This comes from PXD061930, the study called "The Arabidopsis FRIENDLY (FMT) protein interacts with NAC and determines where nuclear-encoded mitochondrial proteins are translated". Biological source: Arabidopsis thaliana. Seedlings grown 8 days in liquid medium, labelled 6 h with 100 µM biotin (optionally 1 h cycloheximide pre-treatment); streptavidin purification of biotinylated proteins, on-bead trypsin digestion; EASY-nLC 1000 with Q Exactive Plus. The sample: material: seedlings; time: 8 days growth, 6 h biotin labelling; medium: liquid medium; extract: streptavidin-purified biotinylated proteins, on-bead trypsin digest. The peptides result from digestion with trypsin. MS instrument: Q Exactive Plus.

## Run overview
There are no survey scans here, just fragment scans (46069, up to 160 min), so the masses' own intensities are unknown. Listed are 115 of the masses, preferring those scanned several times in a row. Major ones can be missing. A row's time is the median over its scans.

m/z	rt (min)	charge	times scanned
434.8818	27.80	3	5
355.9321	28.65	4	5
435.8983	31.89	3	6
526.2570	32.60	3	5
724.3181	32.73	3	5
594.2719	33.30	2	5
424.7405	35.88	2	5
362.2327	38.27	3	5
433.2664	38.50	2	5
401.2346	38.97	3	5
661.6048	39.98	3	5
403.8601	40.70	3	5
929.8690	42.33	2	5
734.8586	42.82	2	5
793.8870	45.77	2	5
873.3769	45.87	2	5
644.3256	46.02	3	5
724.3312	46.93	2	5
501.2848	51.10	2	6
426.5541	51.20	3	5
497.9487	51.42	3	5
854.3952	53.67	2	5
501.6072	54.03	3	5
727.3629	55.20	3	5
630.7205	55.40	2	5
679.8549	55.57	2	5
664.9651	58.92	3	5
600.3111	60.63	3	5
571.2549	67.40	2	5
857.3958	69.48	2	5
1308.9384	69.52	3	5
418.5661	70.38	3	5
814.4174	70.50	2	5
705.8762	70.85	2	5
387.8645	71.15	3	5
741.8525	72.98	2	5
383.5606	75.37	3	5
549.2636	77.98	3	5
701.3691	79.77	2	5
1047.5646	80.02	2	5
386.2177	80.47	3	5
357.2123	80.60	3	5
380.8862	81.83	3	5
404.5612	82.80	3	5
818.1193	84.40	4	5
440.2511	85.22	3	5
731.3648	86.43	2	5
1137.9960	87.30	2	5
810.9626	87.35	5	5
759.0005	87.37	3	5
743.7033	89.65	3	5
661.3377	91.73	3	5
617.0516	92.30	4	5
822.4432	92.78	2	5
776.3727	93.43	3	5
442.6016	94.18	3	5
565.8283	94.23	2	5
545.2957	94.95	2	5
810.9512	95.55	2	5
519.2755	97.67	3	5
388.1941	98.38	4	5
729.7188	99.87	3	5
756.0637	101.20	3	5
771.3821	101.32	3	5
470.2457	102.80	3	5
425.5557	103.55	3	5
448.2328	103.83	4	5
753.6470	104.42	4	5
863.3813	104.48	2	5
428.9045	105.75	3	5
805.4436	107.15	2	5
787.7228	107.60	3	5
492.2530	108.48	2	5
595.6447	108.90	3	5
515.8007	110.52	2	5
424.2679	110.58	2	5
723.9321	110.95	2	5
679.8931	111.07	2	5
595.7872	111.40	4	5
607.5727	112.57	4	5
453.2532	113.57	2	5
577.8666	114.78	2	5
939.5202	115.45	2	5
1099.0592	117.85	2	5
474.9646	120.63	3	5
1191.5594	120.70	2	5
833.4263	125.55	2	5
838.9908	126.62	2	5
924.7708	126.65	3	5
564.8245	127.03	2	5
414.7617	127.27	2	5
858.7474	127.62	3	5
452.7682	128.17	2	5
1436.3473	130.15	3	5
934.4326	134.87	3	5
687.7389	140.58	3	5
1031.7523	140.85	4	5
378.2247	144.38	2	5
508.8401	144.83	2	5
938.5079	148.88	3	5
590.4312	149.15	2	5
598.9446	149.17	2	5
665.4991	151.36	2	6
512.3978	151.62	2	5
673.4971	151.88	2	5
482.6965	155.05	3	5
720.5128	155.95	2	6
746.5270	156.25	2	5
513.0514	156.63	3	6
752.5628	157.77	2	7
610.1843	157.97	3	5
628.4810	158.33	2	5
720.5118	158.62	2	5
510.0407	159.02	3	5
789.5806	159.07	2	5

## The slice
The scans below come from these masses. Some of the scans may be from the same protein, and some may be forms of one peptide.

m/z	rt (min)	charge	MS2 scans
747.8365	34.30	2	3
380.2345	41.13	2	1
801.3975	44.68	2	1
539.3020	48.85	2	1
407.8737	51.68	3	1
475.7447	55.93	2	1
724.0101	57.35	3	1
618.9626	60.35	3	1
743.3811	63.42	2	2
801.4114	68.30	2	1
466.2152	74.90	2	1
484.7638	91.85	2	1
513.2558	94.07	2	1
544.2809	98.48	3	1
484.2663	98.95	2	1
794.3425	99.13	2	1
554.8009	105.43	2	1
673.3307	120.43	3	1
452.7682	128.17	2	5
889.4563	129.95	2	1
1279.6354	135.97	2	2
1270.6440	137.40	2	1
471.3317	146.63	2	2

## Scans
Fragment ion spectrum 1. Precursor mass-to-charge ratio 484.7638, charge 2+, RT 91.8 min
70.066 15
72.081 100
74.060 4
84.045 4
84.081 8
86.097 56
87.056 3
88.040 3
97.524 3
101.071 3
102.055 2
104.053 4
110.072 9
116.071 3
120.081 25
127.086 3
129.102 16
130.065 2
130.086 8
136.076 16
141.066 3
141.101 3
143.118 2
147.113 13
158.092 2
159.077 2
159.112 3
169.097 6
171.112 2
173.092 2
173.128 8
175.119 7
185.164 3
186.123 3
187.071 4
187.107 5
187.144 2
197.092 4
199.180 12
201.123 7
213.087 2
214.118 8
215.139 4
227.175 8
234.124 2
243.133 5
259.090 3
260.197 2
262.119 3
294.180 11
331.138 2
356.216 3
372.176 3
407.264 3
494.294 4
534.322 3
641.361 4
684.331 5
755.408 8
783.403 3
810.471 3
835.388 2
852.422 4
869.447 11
Possible identities:
* VNNFSLFK, 0.99
Marked peaks: [(147.113, "y(1)"), (294.180, "y(2)"), (407.264, "y(3)"), (494.294, "y(4)"), (641.361, "y(5)"), (755.408, "y(6)"), (869.447, "y(7)"), (214.118, "b(2)"), (129.102, "y(1)-H2O"), (130.086, "y(1)-NH3"), (852.422, "y(7)-NH3"), (197.092, "b(2)-NH3"), (186.123, "a(2)"), (173.128, "internal SL-CO"), (201.123, "internal SL"), (234.124, "internal NF-CO"), (262.119, "internal NF"), (72.081, "immonium V"), (84.081, "immonium K-NH3"), (86.097, "immonium L/I"), (87.056, "immonium N"), (120.081, "immonium F")]

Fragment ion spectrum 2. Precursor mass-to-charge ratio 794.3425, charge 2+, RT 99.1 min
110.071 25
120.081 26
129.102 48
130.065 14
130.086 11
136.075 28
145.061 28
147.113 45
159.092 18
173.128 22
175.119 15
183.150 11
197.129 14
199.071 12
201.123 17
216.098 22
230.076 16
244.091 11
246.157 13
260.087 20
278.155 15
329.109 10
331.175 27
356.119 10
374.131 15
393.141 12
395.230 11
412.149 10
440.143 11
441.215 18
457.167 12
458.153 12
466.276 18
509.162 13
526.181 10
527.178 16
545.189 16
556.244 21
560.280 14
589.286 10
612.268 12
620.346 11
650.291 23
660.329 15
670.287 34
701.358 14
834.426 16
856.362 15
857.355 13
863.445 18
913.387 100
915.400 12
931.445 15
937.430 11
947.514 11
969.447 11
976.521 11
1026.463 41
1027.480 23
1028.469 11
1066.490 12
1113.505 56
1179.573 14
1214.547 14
Possible identities:
* SGDNTSLGWNDYMK, 0.99
Marked peaks: [(147.113, "y(1)"), (278.155, "y(2)"), (441.215, "y(3)"), (556.244, "y(4)"), (670.287, "y(5)"), (856.362, "y(6)"), (913.387, "y(7)"), (1026.463, "y(8)"), (1113.505, "y(9)"), (1214.547, "y(10)"), (145.061, "b(2)"), (260.087, "b(3)"), (374.131, "b(4)"), (129.102, "y(1)-H2O"), (130.086, "y(1)-NH3"), (356.119, "b(4)-H2O"), (457.167, "b(5)-H2O"), (458.153, "b(5)-NH3"), (545.189, "b(6)-NH3"), (173.128, "internal SL-CO"), (201.123, "internal SL"), (216.098, "internal NT"), (230.076, "internal DN"), (393.141, "internal NDY"), (136.075, "immonium Y"), (159.092, "immonium W")]

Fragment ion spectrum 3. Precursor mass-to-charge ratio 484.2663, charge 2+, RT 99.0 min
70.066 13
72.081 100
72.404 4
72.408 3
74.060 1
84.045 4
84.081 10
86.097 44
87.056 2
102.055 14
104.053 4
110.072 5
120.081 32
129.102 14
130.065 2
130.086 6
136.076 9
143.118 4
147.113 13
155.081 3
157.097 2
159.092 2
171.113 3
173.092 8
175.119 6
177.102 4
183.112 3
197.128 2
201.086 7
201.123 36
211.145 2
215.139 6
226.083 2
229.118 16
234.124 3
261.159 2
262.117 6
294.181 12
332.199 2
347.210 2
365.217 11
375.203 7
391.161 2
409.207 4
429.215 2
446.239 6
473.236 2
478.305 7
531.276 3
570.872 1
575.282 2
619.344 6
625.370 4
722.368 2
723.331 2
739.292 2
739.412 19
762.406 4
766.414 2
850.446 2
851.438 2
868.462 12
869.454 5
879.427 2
Possible identities:
* VENFLAFK, 0.99
Marked peaks: [(147.113, "y(1)"), (294.181, "y(2)"), (365.217, "y(3)"), (478.305, "y(4)"), (625.370, "y(5)"), (739.412, "y(6)"), (868.462, "y(7)"), (229.118, "b(2)"), (129.102, "y(1)-H2O"), (130.086, "y(1)-NH3"), (347.210, "y(3)-H2O"), (850.446, "y(7)-H2O"), (201.123, "a(2)"), (234.124, "internal NF-CO"), (261.159, "internal FL"), (262.117, "internal NF"), (332.199, "internal FLA"), (375.203, "internal NFL"), (391.161, "internal ENF"), (446.239, "internal NFLA"), (72.081, "immonium V"), (84.045, "immonium E-H2O"), (84.081, "immonium K-NH3"), (86.097, "immonium L/I"), (87.056, "immonium N"), (102.055, "immonium E"), (120.081, "immonium F")]

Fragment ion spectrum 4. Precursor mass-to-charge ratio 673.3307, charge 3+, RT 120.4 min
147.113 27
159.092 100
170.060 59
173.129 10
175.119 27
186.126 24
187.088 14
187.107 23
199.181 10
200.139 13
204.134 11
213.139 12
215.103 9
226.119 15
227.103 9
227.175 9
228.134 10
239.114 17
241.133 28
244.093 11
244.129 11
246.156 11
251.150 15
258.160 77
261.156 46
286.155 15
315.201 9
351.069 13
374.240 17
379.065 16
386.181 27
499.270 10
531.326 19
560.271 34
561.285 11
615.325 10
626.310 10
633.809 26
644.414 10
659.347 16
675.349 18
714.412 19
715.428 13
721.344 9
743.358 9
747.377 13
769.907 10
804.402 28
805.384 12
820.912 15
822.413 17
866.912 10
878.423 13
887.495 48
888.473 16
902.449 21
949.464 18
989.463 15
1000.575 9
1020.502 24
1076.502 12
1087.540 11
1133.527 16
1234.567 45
Possible identities:
* WVFTHITGSGQEDWLNK, 0.99
Marked peaks: [(147.113, "y(1)"), (261.156, "y(2)"), (374.240, "y(3)"), (675.349, "y(5)"), (804.402, "y(6)"), (989.463, "y(8)"), (1076.502, "y(9)"), (1133.527, "y(10)"), (1234.567, "y(11)"), (866.912, "y(15)++"), (286.155, "b(2)"), (244.129, "y(2)-NH3"), (258.160, "a(2)"), (386.181, "internal FTH"), (499.270, "internal FTHI"), (159.092, "immonium W")]

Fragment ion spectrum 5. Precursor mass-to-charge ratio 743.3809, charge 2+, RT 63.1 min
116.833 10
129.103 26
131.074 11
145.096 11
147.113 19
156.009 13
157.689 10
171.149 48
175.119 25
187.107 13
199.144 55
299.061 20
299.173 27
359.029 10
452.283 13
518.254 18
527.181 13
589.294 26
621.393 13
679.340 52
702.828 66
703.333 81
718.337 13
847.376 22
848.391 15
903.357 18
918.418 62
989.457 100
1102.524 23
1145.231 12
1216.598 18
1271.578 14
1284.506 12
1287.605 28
Possible identities:
* VVANLAAEEANQEK, 0.99
Marked peaks: [(147.113, "y(1)"), (518.254, "y(4)"), (589.294, "y(5)"), (718.337, "y(6)"), (847.376, "y(7)"), (918.418, "y(8)"), (989.457, "y(9)"), (1102.524, "y(10)"), (1216.598, "y(11)"), (1287.605, "y(12)"), (199.144, "b(2)"), (129.103, "y(1)-H2O"), (171.149, "a(2)"), (299.173, "internal ANL")]

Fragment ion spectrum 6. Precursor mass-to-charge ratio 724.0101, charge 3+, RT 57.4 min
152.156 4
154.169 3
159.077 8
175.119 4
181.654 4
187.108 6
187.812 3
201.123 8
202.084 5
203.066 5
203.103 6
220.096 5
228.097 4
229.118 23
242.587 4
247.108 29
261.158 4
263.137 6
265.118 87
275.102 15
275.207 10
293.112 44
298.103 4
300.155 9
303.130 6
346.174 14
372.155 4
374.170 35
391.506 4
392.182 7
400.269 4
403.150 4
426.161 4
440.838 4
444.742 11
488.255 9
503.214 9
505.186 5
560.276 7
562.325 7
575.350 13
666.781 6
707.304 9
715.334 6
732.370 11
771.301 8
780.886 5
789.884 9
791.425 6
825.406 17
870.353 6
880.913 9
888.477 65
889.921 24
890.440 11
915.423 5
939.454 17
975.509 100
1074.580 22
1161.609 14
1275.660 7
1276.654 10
Possible identities:
* EYVEADSTNSVSPTDNSVKK, 0.99
Marked peaks: [(275.207, "y(2)"), (575.350, "y(5)"), (791.425, "y(7)"), (888.477, "y(8)"), (444.742, "y(8)++"), (975.509, "y(9)"), (488.255, "y(9)++"), (1074.580, "y(10)"), (1161.609, "y(11)"), (1275.660, "y(12)"), (732.370, "y(14)++"), (789.884, "y(15)++"), (825.406, "y(16)++"), (889.921, "y(17)++"), (939.454, "y(18)++"), (293.112, "b(2)"), (392.182, "b(3)"), (880.913, "y(17)-H2O++"), (275.102, "b(2)-H2O"), (374.170, "b(3)-H2O"), (503.214, "b(4)-H2O"), (265.118, "a(2)"), (187.108, "internal SV"), (201.123, "internal VE-CO"), (202.084, "internal NS"), (203.066, "internal DS"), (229.118, "internal VE"), (263.137, "internal YV"), (300.155, "internal VEA"), (303.130, "internal STN"), (1276.654, "y(12) isotope")]

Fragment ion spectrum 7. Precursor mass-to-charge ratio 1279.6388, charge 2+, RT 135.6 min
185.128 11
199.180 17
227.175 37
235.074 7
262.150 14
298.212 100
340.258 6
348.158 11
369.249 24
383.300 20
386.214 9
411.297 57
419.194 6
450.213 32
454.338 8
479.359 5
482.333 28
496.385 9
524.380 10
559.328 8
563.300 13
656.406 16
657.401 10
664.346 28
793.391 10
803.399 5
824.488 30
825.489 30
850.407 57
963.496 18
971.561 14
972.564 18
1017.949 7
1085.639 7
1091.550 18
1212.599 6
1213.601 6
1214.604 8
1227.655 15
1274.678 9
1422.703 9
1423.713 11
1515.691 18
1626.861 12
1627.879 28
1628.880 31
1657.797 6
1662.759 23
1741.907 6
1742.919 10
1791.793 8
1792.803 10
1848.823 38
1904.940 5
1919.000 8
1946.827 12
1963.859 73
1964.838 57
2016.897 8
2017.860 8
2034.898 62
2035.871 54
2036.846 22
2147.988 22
Possible identities:
* M(ox)SIASFYNPGSDSVIFPAPELIGK via the M+2 peak, 0.30
* M(ox)SIASFYN(deam)PGSDSVIFPAPELIGK via the M+1 peak, 0.30
Deamidation and a 13C precursor both add about 1 Da.
Marked peaks (best match): [(656.406, "y(6)"), (824.488, "y(8)"), (971.561, "y(9)"), (1626.861, "y(16)"), (235.074, "b(2)"), (348.158, "b(3)"), (419.194, "b(4)"), (825.489, "y(8) isotope"), (972.564, "y(9) isotope")]

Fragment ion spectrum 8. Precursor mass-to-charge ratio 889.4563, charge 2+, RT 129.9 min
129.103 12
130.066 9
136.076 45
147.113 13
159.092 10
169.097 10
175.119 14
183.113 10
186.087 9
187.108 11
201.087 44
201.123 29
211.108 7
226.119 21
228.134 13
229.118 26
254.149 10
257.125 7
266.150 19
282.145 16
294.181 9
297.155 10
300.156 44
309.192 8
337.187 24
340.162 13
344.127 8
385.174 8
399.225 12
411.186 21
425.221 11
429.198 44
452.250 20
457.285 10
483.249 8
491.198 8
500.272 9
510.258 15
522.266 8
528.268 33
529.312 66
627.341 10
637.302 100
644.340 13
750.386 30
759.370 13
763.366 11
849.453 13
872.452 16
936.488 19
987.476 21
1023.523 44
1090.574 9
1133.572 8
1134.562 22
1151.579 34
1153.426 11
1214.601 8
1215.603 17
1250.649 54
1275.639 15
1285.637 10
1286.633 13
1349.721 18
Possible identities:
* EVAEVVQSSVLPDMFK, 0.99
Marked peaks: [(147.113, "y(1)"), (294.181, "y(2)"), (425.221, "y(3)"), (637.302, "y(5)"), (750.386, "y(6)"), (849.453, "y(7)"), (936.488, "y(8)"), (1023.523, "y(9)"), (1151.579, "y(10)"), (1250.649, "y(11)"), (1349.721, "y(12)"), (229.118, "b(2)"), (300.156, "b(3)"), (429.198, "b(4)"), (528.268, "b(5)"), (627.341, "b(6)"), (129.103, "y(1)-H2O"), (1133.572, "y(10)-H2O"), (211.108, "b(2)-H2O"), (282.145, "b(3)-H2O"), (411.186, "b(4)-H2O"), (510.258, "b(5)-H2O"), (201.123, "a(2)"), (500.272, "a(5)"), (169.097, "internal SV-H2O"), (187.108, "internal SV"), (201.087, "internal AE"), (228.134, "internal VQ"), (344.127, "internal PDM"), (399.225, "internal VAEV"), (491.198, "internal PDMF")]

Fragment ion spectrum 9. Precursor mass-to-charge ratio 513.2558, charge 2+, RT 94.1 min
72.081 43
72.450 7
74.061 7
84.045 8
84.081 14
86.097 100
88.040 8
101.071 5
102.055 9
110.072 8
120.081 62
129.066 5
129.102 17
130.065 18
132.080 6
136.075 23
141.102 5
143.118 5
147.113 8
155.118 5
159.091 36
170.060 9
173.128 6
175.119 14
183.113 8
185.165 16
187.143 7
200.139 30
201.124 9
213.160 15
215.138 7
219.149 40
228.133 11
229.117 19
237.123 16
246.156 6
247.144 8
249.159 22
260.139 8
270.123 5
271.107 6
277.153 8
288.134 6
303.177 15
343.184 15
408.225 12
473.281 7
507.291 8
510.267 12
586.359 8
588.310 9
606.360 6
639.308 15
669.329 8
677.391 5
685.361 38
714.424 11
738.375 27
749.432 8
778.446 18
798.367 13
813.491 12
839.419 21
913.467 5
Possible identities:
* WTVESFTR, 0.99
Marked peaks: [(175.119, "y(1)"), (510.267, "y(4)"), (639.308, "y(5)"), (738.375, "y(6)"), (839.419, "y(7)"), (288.134, "b(2)"), (270.123, "b(2)-H2O"), (260.139, "a(2)"), (72.081, "immonium V"), (74.061, "immonium T"), (84.045, "immonium E-H2O"), (102.055, "immonium E"), (120.081, "immonium F"), (159.091, "immonium W")]
Probable co-eluting peptide: FVTAVVGFGK [z=2] - y(1) 147.113, b(2) 247.144, y(4) 408.225, y(5) 507.291, y(6) 606.360, y(8) 778.446

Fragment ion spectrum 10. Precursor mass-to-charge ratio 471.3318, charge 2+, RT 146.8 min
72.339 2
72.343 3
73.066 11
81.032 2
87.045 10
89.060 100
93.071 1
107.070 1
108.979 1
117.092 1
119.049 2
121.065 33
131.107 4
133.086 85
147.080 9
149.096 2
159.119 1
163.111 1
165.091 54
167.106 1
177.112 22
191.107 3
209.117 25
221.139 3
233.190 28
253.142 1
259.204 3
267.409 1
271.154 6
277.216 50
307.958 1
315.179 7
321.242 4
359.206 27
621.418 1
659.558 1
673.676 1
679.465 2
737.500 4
Possible identities: unknown

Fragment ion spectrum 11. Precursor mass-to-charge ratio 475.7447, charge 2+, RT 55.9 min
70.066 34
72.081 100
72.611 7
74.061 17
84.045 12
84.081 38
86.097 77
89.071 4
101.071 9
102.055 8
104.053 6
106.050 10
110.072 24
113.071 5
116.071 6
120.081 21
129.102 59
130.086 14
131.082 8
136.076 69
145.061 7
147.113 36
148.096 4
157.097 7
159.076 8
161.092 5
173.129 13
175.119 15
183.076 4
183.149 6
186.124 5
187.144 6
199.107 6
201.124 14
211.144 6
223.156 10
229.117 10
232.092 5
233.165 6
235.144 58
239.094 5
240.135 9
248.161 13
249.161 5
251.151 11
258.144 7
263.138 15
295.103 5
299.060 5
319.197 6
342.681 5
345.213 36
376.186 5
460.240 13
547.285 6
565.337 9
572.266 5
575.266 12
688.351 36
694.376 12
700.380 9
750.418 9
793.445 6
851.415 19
Possible identities:
* VYLDDPTK, 0.99
Marked peaks: [(147.113, "y(1)"), (248.161, "y(2)"), (345.213, "y(3)"), (460.240, "y(4)"), (575.266, "y(5)"), (688.351, "y(6)"), (851.415, "y(7)"), (263.138, "b(2)"), (129.102, "y(1)-H2O"), (130.086, "y(1)-NH3"), (235.144, "a(2)"), (199.107, "internal PT"), (201.124, "internal LD-CO"), (229.117, "internal LD"), (70.066, "immonium P"), (72.081, "immonium V"), (74.061, "immonium T"), (84.081, "immonium K-NH3"), (86.097, "immonium L/I"), (136.076, "immonium Y")]

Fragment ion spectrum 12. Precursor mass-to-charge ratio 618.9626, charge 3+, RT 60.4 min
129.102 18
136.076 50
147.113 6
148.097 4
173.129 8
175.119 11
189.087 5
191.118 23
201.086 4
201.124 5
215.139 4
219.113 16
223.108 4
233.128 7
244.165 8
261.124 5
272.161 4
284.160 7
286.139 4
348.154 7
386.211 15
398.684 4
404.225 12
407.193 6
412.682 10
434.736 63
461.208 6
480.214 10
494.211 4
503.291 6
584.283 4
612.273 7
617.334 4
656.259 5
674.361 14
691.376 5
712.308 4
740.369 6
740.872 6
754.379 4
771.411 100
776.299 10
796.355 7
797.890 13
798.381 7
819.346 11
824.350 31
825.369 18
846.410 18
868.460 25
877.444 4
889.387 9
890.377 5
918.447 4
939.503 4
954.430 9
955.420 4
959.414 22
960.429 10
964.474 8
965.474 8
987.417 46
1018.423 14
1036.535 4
Possible identities:
* YPDDRDGPAPPGNVGATR, 0.99
Marked peaks: [(175.119, "y(1)"), (404.225, "y(4)"), (503.291, "y(5)"), (617.334, "y(6)"), (674.361, "y(7)"), (771.411, "y(8)"), (386.211, "y(8)++"), (868.460, "y(9)"), (434.736, "y(9)++"), (939.503, "y(10)"), (740.369, "y(15)++"), (797.890, "y(16)++"), (846.410, "y(17)++"), (261.124, "b(2)"), (987.417, "b(9)"), (494.211, "b(9)++"), (754.379, "y(8)-NH3"), (233.128, "a(2)"), (348.154, "a(3)"), (656.259, "internal PDDRDG"), (136.076, "immonium Y"), (740.872, "y(15)++ isotope")]

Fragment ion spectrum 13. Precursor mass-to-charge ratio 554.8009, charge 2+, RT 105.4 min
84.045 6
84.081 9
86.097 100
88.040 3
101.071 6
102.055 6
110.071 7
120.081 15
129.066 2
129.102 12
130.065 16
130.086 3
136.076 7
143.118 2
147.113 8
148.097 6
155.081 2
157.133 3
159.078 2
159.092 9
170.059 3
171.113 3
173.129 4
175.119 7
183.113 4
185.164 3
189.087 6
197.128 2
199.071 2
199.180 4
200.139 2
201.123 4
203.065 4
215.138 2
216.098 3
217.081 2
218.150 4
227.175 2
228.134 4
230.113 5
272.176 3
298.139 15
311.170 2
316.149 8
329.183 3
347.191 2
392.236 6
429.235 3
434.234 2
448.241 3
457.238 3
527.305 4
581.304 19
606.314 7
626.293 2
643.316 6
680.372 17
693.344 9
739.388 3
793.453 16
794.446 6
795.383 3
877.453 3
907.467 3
Possible identities:
* DSLLVFSTAR, 0.95
Marked peaks: [(175.119, "y(1)"), (434.234, "y(4)"), (581.304, "y(5)"), (680.372, "y(6)"), (793.453, "y(7)"), (203.065, "b(2)"), (316.149, "b(3)"), (429.235, "b(4)"), (298.139, "b(3)-H2O"), (88.040, "a(1)"), (173.129, "internal SL-CO"), (183.113, "internal SL-H2O"), (189.087, "internal ST"), (199.180, "internal LL-CO"), (201.123, "internal SL"), (227.175, "internal LL"), (86.097, "immonium L/I"), (120.081, "immonium F")]

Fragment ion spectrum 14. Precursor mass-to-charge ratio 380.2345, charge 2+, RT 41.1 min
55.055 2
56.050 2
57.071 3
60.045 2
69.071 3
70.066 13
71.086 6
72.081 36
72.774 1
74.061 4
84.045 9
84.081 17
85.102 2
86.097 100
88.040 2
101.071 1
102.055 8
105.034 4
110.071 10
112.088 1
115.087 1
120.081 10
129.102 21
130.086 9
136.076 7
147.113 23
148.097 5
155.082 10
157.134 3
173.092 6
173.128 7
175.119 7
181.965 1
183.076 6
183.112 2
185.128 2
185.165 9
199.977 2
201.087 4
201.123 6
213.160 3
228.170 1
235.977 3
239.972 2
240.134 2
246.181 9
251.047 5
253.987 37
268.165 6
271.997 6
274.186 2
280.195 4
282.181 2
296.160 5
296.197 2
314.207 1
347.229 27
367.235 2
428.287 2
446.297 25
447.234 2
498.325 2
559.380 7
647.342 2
Possible identities:
* EAIVTVK, 0.98
Marked peaks: [(147.113, "y(1)"), (246.181, "y(2)"), (347.229, "y(3)"), (446.297, "y(4)"), (559.380, "y(5)"), (280.195, "y(5)++"), (201.087, "b(2)"), (129.102, "y(1)-H2O"), (130.086, "y(1)-NH3"), (228.170, "y(2)-H2O"), (428.287, "y(4)-H2O"), (183.076, "b(2)-H2O"), (296.160, "b(3)-H2O"), (102.055, "a(1)"), (173.092, "a(2)"), (157.134, "internal AI-CO"), (173.128, "internal VT-CO"), (183.112, "internal VT-H2O"), (185.128, "internal AI"), (185.165, "internal IV-CO"), (201.123, "internal VT"), (213.160, "internal IV"), (296.197, "internal IVT-H2O"), (314.207, "internal IVT"), (72.081, "immonium V"), (74.061, "immonium T"), (84.045, "immonium E-H2O"), (84.081, "immonium K-NH3"), (86.097, "immonium L/I")]

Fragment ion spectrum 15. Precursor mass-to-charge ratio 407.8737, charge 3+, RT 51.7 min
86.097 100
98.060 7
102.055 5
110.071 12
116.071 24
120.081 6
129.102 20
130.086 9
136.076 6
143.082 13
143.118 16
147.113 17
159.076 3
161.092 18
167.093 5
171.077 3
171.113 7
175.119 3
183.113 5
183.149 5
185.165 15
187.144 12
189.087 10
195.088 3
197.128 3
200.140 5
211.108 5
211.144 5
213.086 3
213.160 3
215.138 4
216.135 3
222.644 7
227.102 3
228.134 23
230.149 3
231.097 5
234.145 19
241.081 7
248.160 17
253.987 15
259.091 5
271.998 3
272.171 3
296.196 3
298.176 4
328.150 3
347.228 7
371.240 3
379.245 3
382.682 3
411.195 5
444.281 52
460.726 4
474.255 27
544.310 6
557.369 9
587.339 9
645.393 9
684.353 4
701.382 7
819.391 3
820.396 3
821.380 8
Possible identities: unassigned

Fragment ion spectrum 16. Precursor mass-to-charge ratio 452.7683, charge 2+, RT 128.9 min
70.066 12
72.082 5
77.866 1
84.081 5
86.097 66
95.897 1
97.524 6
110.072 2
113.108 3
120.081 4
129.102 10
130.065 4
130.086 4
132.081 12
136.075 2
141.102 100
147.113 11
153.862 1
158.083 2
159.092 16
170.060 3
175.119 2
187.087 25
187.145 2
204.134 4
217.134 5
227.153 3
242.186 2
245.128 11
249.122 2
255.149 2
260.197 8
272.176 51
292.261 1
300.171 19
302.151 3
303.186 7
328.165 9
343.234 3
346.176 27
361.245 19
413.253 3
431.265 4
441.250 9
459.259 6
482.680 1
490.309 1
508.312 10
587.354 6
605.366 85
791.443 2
Possible identities:
* LWPFTLK, 0.99
Marked peaks: [(147.113, "y(1)"), (260.197, "y(2)"), (361.245, "y(3)"), (508.312, "y(4)"), (605.366, "y(5)"), (303.186, "y(5)++"), (791.443, "y(6)"), (300.171, "b(2)"), (129.102, "y(1)-H2O"), (130.086, "y(1)-NH3"), (242.186, "y(2)-H2O"), (343.234, "y(3)-H2O"), (587.354, "y(5)-H2O"), (272.176, "a(2)"), (217.134, "internal PF-CO"), (245.128, "internal PF"), (249.122, "internal FT"), (328.165, "internal PFT-H2O"), (346.176, "internal PFT"), (459.259, "internal PFTL"), (70.066, "immonium P"), (84.081, "immonium K-NH3"), (86.097, "immonium L/I"), (120.081, "immonium F"), (159.092, "immonium W")]

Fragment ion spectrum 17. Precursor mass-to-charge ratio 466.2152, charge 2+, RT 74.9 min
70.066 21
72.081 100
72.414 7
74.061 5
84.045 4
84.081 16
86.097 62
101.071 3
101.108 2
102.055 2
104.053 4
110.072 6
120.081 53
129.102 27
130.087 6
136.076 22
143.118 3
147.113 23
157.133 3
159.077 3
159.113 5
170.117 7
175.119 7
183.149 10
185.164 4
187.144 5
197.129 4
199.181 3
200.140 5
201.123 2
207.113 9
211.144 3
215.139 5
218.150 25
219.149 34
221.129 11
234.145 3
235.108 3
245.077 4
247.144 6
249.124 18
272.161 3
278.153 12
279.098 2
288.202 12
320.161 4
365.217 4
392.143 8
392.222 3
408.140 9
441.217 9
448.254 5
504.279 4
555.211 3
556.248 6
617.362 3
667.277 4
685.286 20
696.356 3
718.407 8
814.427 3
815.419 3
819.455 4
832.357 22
Possible identities:
* VFEDYMK, 0.99
Marked peaks: [(147.113, "y(1)"), (278.153, "y(2)"), (441.217, "y(3)"), (556.248, "y(4)"), (685.286, "y(5)"), (832.357, "y(6)"), (247.144, "b(2)"), (129.102, "y(1)-H2O"), (130.087, "y(1)-NH3"), (667.277, "y(5)-H2O"), (219.149, "a(2)"), (245.077, "internal ED"), (279.098, "internal DY"), (392.143, "internal FED"), (408.140, "internal EDY"), (555.211, "internal FEDY"), (72.081, "immonium V"), (84.045, "immonium E-H2O"), (84.081, "immonium K-NH3"), (101.108, "immonium K"), (102.055, "immonium E"), (104.053, "immonium M"), (120.081, "immonium F"), (136.076, "immonium Y")]

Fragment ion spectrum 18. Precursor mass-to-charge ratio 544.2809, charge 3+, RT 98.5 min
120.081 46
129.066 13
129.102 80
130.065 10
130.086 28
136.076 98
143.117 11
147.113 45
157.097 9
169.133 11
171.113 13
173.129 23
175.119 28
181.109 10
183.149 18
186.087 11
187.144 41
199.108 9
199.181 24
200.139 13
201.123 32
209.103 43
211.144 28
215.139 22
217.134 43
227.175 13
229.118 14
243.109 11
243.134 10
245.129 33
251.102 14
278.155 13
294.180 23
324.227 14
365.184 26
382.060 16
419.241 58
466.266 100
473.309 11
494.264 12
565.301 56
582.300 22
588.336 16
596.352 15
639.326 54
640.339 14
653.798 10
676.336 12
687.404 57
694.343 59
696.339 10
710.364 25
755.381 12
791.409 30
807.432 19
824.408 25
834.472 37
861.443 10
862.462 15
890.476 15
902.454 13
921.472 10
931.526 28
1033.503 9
Possible identities:
* HAPLYGANLESLSMK, 0.99
Marked peaks: [(147.113, "y(1)"), (278.155, "y(2)"), (365.184, "y(3)"), (565.301, "y(5)"), (694.343, "y(6)"), (807.432, "y(7)"), (921.472, "y(8)"), (209.103, "b(2)"), (419.241, "b(4)"), (582.300, "b(5)"), (639.326, "b(6)"), (710.364, "b(7)"), (824.408, "b(8)"), (129.102, "y(1)-H2O"), (130.086, "y(1)-NH3"), (676.336, "y(6)-H2O"), (181.109, "a(2)"), (243.109, "internal GAN"), (136.076, "immonium Y")]

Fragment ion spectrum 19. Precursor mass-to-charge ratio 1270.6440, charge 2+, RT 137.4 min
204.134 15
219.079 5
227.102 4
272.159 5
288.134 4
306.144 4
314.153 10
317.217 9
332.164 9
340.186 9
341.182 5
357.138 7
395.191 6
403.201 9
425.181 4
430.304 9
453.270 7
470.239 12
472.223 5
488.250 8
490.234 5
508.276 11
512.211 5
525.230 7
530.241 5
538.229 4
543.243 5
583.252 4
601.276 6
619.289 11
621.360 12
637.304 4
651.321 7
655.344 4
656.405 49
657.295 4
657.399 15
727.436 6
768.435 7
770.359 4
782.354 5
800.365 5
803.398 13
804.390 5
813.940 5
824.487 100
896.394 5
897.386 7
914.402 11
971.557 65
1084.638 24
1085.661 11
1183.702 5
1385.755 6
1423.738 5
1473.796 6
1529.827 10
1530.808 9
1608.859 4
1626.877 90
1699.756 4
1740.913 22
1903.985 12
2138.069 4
Possible identities:
* MSIASFYNPGSDSVIFPAPELIGK, 0.99
Marked peaks: [(204.134, "y(2)"), (317.217, "y(3)"), (430.304, "y(4)"), (656.405, "y(6)"), (727.436, "y(7)"), (824.487, "y(8)"), (971.557, "y(9)"), (1084.638, "y(10)"), (1183.702, "y(11)"), (1385.755, "y(13)"), (1529.827, "y(15)"), (1626.877, "y(16)"), (813.940, "y(16)++"), (1740.913, "y(17)"), (1903.985, "y(18)"), (2138.069, "y(20)"), (219.079, "b(2)"), (332.164, "b(3)"), (403.201, "b(4)"), (490.234, "b(5)"), (637.304, "b(6)"), (800.365, "b(7)"), (914.402, "b(8)"), (1608.859, "y(16)-H2O"), (314.153, "b(3)-H2O"), (472.223, "b(5)-H2O"), (619.289, "b(6)-H2O"), (782.354, "b(7)-H2O"), (896.394, "b(8)-H2O"), (897.386, "b(8)-NH3"), (1699.756, "b(16)-NH3"), (227.102, "internal PE"), (272.159, "internal SIA"), (288.134, "internal ASF-H2O"), (306.144, "internal ASF"), (340.186, "internal PEL"), (357.138, "internal PGSD"), (395.191, "internal PAPE"), (425.181, "internal FYN"), (453.270, "internal PELI"), (508.276, "internal PAPEL"), (512.211, "internal SFYN"), (543.243, "internal PGSDSV"), (621.360, "internal PAPELI")]

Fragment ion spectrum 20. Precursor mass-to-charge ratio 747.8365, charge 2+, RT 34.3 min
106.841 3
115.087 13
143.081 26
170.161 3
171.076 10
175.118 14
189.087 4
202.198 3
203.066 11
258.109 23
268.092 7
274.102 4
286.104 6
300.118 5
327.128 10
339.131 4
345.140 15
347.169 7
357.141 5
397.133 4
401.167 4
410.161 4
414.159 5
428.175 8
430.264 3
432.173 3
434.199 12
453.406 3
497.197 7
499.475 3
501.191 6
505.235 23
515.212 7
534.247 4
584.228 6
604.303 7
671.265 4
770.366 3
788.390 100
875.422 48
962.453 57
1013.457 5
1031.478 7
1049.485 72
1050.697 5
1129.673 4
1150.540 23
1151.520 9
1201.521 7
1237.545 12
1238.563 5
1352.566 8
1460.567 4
Possible identities:
* AADSTSSSPSVASGDR, 0.99
Marked peaks: [(175.118, "y(1)"), (347.169, "y(3)"), (434.199, "y(4)"), (505.235, "y(5)"), (604.303, "y(6)"), (788.390, "y(8)"), (875.422, "y(9)"), (962.453, "y(10)"), (1049.485, "y(11)"), (1150.540, "y(12)"), (143.081, "b(2)"), (258.109, "b(3)"), (345.140, "b(4)"), (1031.478, "y(11)-H2O"), (327.128, "b(4)-H2O"), (428.175, "b(5)-H2O"), (515.212, "b(6)-H2O"), (115.087, "a(2)"), (171.076, "internal ST-H2O"), (189.087, "internal ST"), (203.066, "internal DS"), (274.102, "internal ADS")]

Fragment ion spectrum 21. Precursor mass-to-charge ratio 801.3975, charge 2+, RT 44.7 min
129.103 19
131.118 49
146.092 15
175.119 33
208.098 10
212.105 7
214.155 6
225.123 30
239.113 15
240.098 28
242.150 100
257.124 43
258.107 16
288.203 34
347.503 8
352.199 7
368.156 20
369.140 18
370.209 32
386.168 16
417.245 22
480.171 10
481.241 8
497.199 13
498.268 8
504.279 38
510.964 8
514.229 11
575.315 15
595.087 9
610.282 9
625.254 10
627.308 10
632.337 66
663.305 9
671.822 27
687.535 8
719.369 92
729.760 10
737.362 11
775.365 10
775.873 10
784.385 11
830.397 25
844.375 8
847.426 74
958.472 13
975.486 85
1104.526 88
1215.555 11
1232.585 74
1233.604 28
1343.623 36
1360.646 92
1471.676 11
Possible identities:
* LQQQEQQSGASELR, 0.99
Marked peaks: [(175.119, "y(1)"), (288.203, "y(2)"), (417.245, "y(3)"), (504.279, "y(4)"), (575.315, "y(5)"), (632.337, "y(6)"), (719.369, "y(7)"), (847.426, "y(8)"), (975.486, "y(9)"), (1104.526, "y(10)"), (1232.585, "y(11)"), (1360.646, "y(12)"), (242.150, "b(2)"), (370.209, "b(3)"), (498.268, "b(4)"), (627.308, "b(5)"), (830.397, "y(8)-NH3"), (1215.555, "y(11)-NH3"), (1343.623, "y(12)-NH3"), (671.822, "y(12)-H2O++"), (1471.676, "y(13)-NH3"), (225.123, "b(2)-NH3"), (352.199, "b(3)-H2O"), (481.241, "b(4)-NH3"), (610.282, "b(5)-NH3"), (737.362, "b(6)-H2O"), (214.155, "a(2)"), (240.098, "internal QE-H2O"), (257.124, "internal QQ"), (258.107, "internal QE"), (368.156, "internal QQE-H2O"), (386.168, "internal QQE"), (514.229, "internal QQQE")]

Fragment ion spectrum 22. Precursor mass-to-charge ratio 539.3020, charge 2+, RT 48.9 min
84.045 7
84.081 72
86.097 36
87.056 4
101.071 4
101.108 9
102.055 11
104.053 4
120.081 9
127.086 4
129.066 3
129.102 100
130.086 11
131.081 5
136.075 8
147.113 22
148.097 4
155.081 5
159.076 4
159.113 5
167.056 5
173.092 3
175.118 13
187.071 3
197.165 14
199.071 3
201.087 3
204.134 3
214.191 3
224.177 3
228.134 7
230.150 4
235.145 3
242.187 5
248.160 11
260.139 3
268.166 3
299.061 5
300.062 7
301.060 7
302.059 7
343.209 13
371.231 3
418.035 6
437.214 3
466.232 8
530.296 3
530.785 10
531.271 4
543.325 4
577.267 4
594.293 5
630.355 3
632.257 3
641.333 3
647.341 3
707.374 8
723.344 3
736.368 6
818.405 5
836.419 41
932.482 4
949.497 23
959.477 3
Possible identities:
* KIEIQSMTK, 0.99
Marked peaks: [(147.113, "y(1)"), (248.160, "y(2)"), (466.232, "y(4)"), (594.293, "y(5)"), (707.374, "y(6)"), (836.419, "y(7)"), (949.497, "y(8)"), (242.187, "b(2)"), (371.231, "b(3)"), (129.102, "y(1)-H2O"), (130.086, "y(1)-NH3"), (230.150, "y(2)-H2O"), (577.267, "y(5)-NH3"), (818.405, "y(7)-H2O"), (932.482, "y(8)-NH3"), (224.177, "b(2)-H2O"), (101.108, "a(1)"), (214.191, "a(2)"), (530.296, "prec-H2O++"), (530.785, "prec-NH3++"), (84.045, "immonium E-H2O"), (84.081, "immonium K-NH3"), (86.097, "immonium L/I"), (101.071, "immonium Q"), (102.055, "immonium E"), (104.053, "immonium M")]

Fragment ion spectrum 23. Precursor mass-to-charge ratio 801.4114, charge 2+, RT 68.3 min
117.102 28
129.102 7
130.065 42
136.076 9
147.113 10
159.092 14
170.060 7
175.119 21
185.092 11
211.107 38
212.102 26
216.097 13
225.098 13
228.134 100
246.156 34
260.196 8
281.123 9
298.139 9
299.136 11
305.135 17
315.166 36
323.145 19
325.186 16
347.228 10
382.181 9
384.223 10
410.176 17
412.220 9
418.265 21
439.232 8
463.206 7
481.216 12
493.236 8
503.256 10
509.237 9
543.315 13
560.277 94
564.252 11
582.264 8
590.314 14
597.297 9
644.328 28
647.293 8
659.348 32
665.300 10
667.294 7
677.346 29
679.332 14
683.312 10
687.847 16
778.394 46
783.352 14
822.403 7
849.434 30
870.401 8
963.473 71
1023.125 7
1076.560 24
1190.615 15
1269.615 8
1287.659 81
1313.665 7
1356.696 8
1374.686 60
Possible identities:
* VQSPNLNATSGDASLK, 0.99
Marked peaks: [(147.113, "y(1)"), (260.196, "y(2)"), (347.228, "y(3)"), (418.265, "y(4)"), (590.314, "y(6)"), (677.346, "y(7)"), (778.394, "y(8)"), (849.434, "y(9)"), (963.473, "y(10)"), (1076.560, "y(11)"), (1287.659, "y(13)"), (644.328, "y(13)++"), (1374.686, "y(14)"), (687.847, "y(14)++"), (228.134, "b(2)"), (315.166, "b(3)"), (412.220, "b(4)"), (129.102, "y(1)-H2O"), (679.332, "y(14)-NH3++"), (211.107, "b(2)-NH3"), (298.139, "b(3)-NH3"), (509.237, "b(5)-NH3"), (384.223, "a(4)"), (185.092, "internal SP"), (212.102, "internal PN"), (216.097, "internal QS"), (281.123, "internal SPN-H2O"), (299.136, "internal SPN"), (325.186, "internal PNL"), (439.232, "internal PNLN")]

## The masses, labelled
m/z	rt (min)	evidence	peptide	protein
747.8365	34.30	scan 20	AADSTSSSPSVASGDR	APE1
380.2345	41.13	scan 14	EAIVTVK	PHOS34
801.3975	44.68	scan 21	LQQQEQQSGASELR	BZIP domain-containing protein (A0A178WMD0)
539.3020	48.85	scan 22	KIEIQSMTK	hypothetical protein (A0A7G2EBP1)
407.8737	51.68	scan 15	unlabelled	-
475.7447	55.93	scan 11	VYLDDPTK	hypothetical protein (A0A7G2EBP1)
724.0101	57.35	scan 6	EYVEADSTNSVSPTDNSVKK	hypothetical protein (A0A7G2EBP1)
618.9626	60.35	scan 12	YPDDRDGPAPPGNVGATR	PHOS34
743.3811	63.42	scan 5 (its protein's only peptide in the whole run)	VVANLAAEEANQEK	KINUB (rests on one peptide)
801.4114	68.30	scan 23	VQSPNLNATSGDASLK	hypothetical protein (A0A7G2EBP1)
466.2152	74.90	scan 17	VFEDYMK	ACO4
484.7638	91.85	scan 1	VNNFSLFK	hypothetical protein (A0A7G2EBP1)
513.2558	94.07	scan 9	WTVESFTR	hypothetical protein (A0A7G2EBP1)
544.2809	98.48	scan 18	HAPLYGANLESLSMK	hypothetical protein (A0A7G2EBP1)
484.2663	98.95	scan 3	VENFLAFK	hypothetical protein (A0A7G2EBP1)
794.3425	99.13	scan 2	SGDNTSLGWNDYMK	hypothetical protein (A0A7G2EBP1)
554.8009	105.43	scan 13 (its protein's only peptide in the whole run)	DSLLVFSTAR	SPP3B (rests on one peptide)
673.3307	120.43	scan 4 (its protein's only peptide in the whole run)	WVFTHITGSGQEDWLNK	CXE12 (rests on one peptide)
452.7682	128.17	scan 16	LWPFTLK	HSP70-3
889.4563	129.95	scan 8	EVAEVVQSSVLPDMFK	ACO1
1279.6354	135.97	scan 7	M(ox)SIASFYNPGSDSVIFPAPELIGK via the M+2 peak (only a guess)	ACO4, if the peptide is right
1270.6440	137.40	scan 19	MSIASFYNPGSDSVIFPAPELIGK	ACO4
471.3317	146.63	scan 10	unlabelled	-

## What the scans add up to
- Scans 1, 2, 3, 6, 9, 11, 18, 22 and 23: 9 peptides of hypothetical protein (AT9943_LOCUS7649, A0A7G2EBP1). These scans cover residues 59-66, 540-547, 950-957, 1043-1056, 1256-1275, 1491-1498, 1928-1943, 2082-2090 and 2286-2300 of its 2646 residues.
- Scans 12 and 14: 2 peptides of Universal stress protein PHOS34 (PHOS34, Q8L4N1). These scans cover residues 205-229 of its 260 residues.
- Scans 17 and 19: 2 peptides of 1-aminocyclopropane-1-carboxylate oxidase 4 (ACO4, Q06588). These scans cover residues 246-269 and 283-289 of its 323 residues. Scan 7 may belong here too.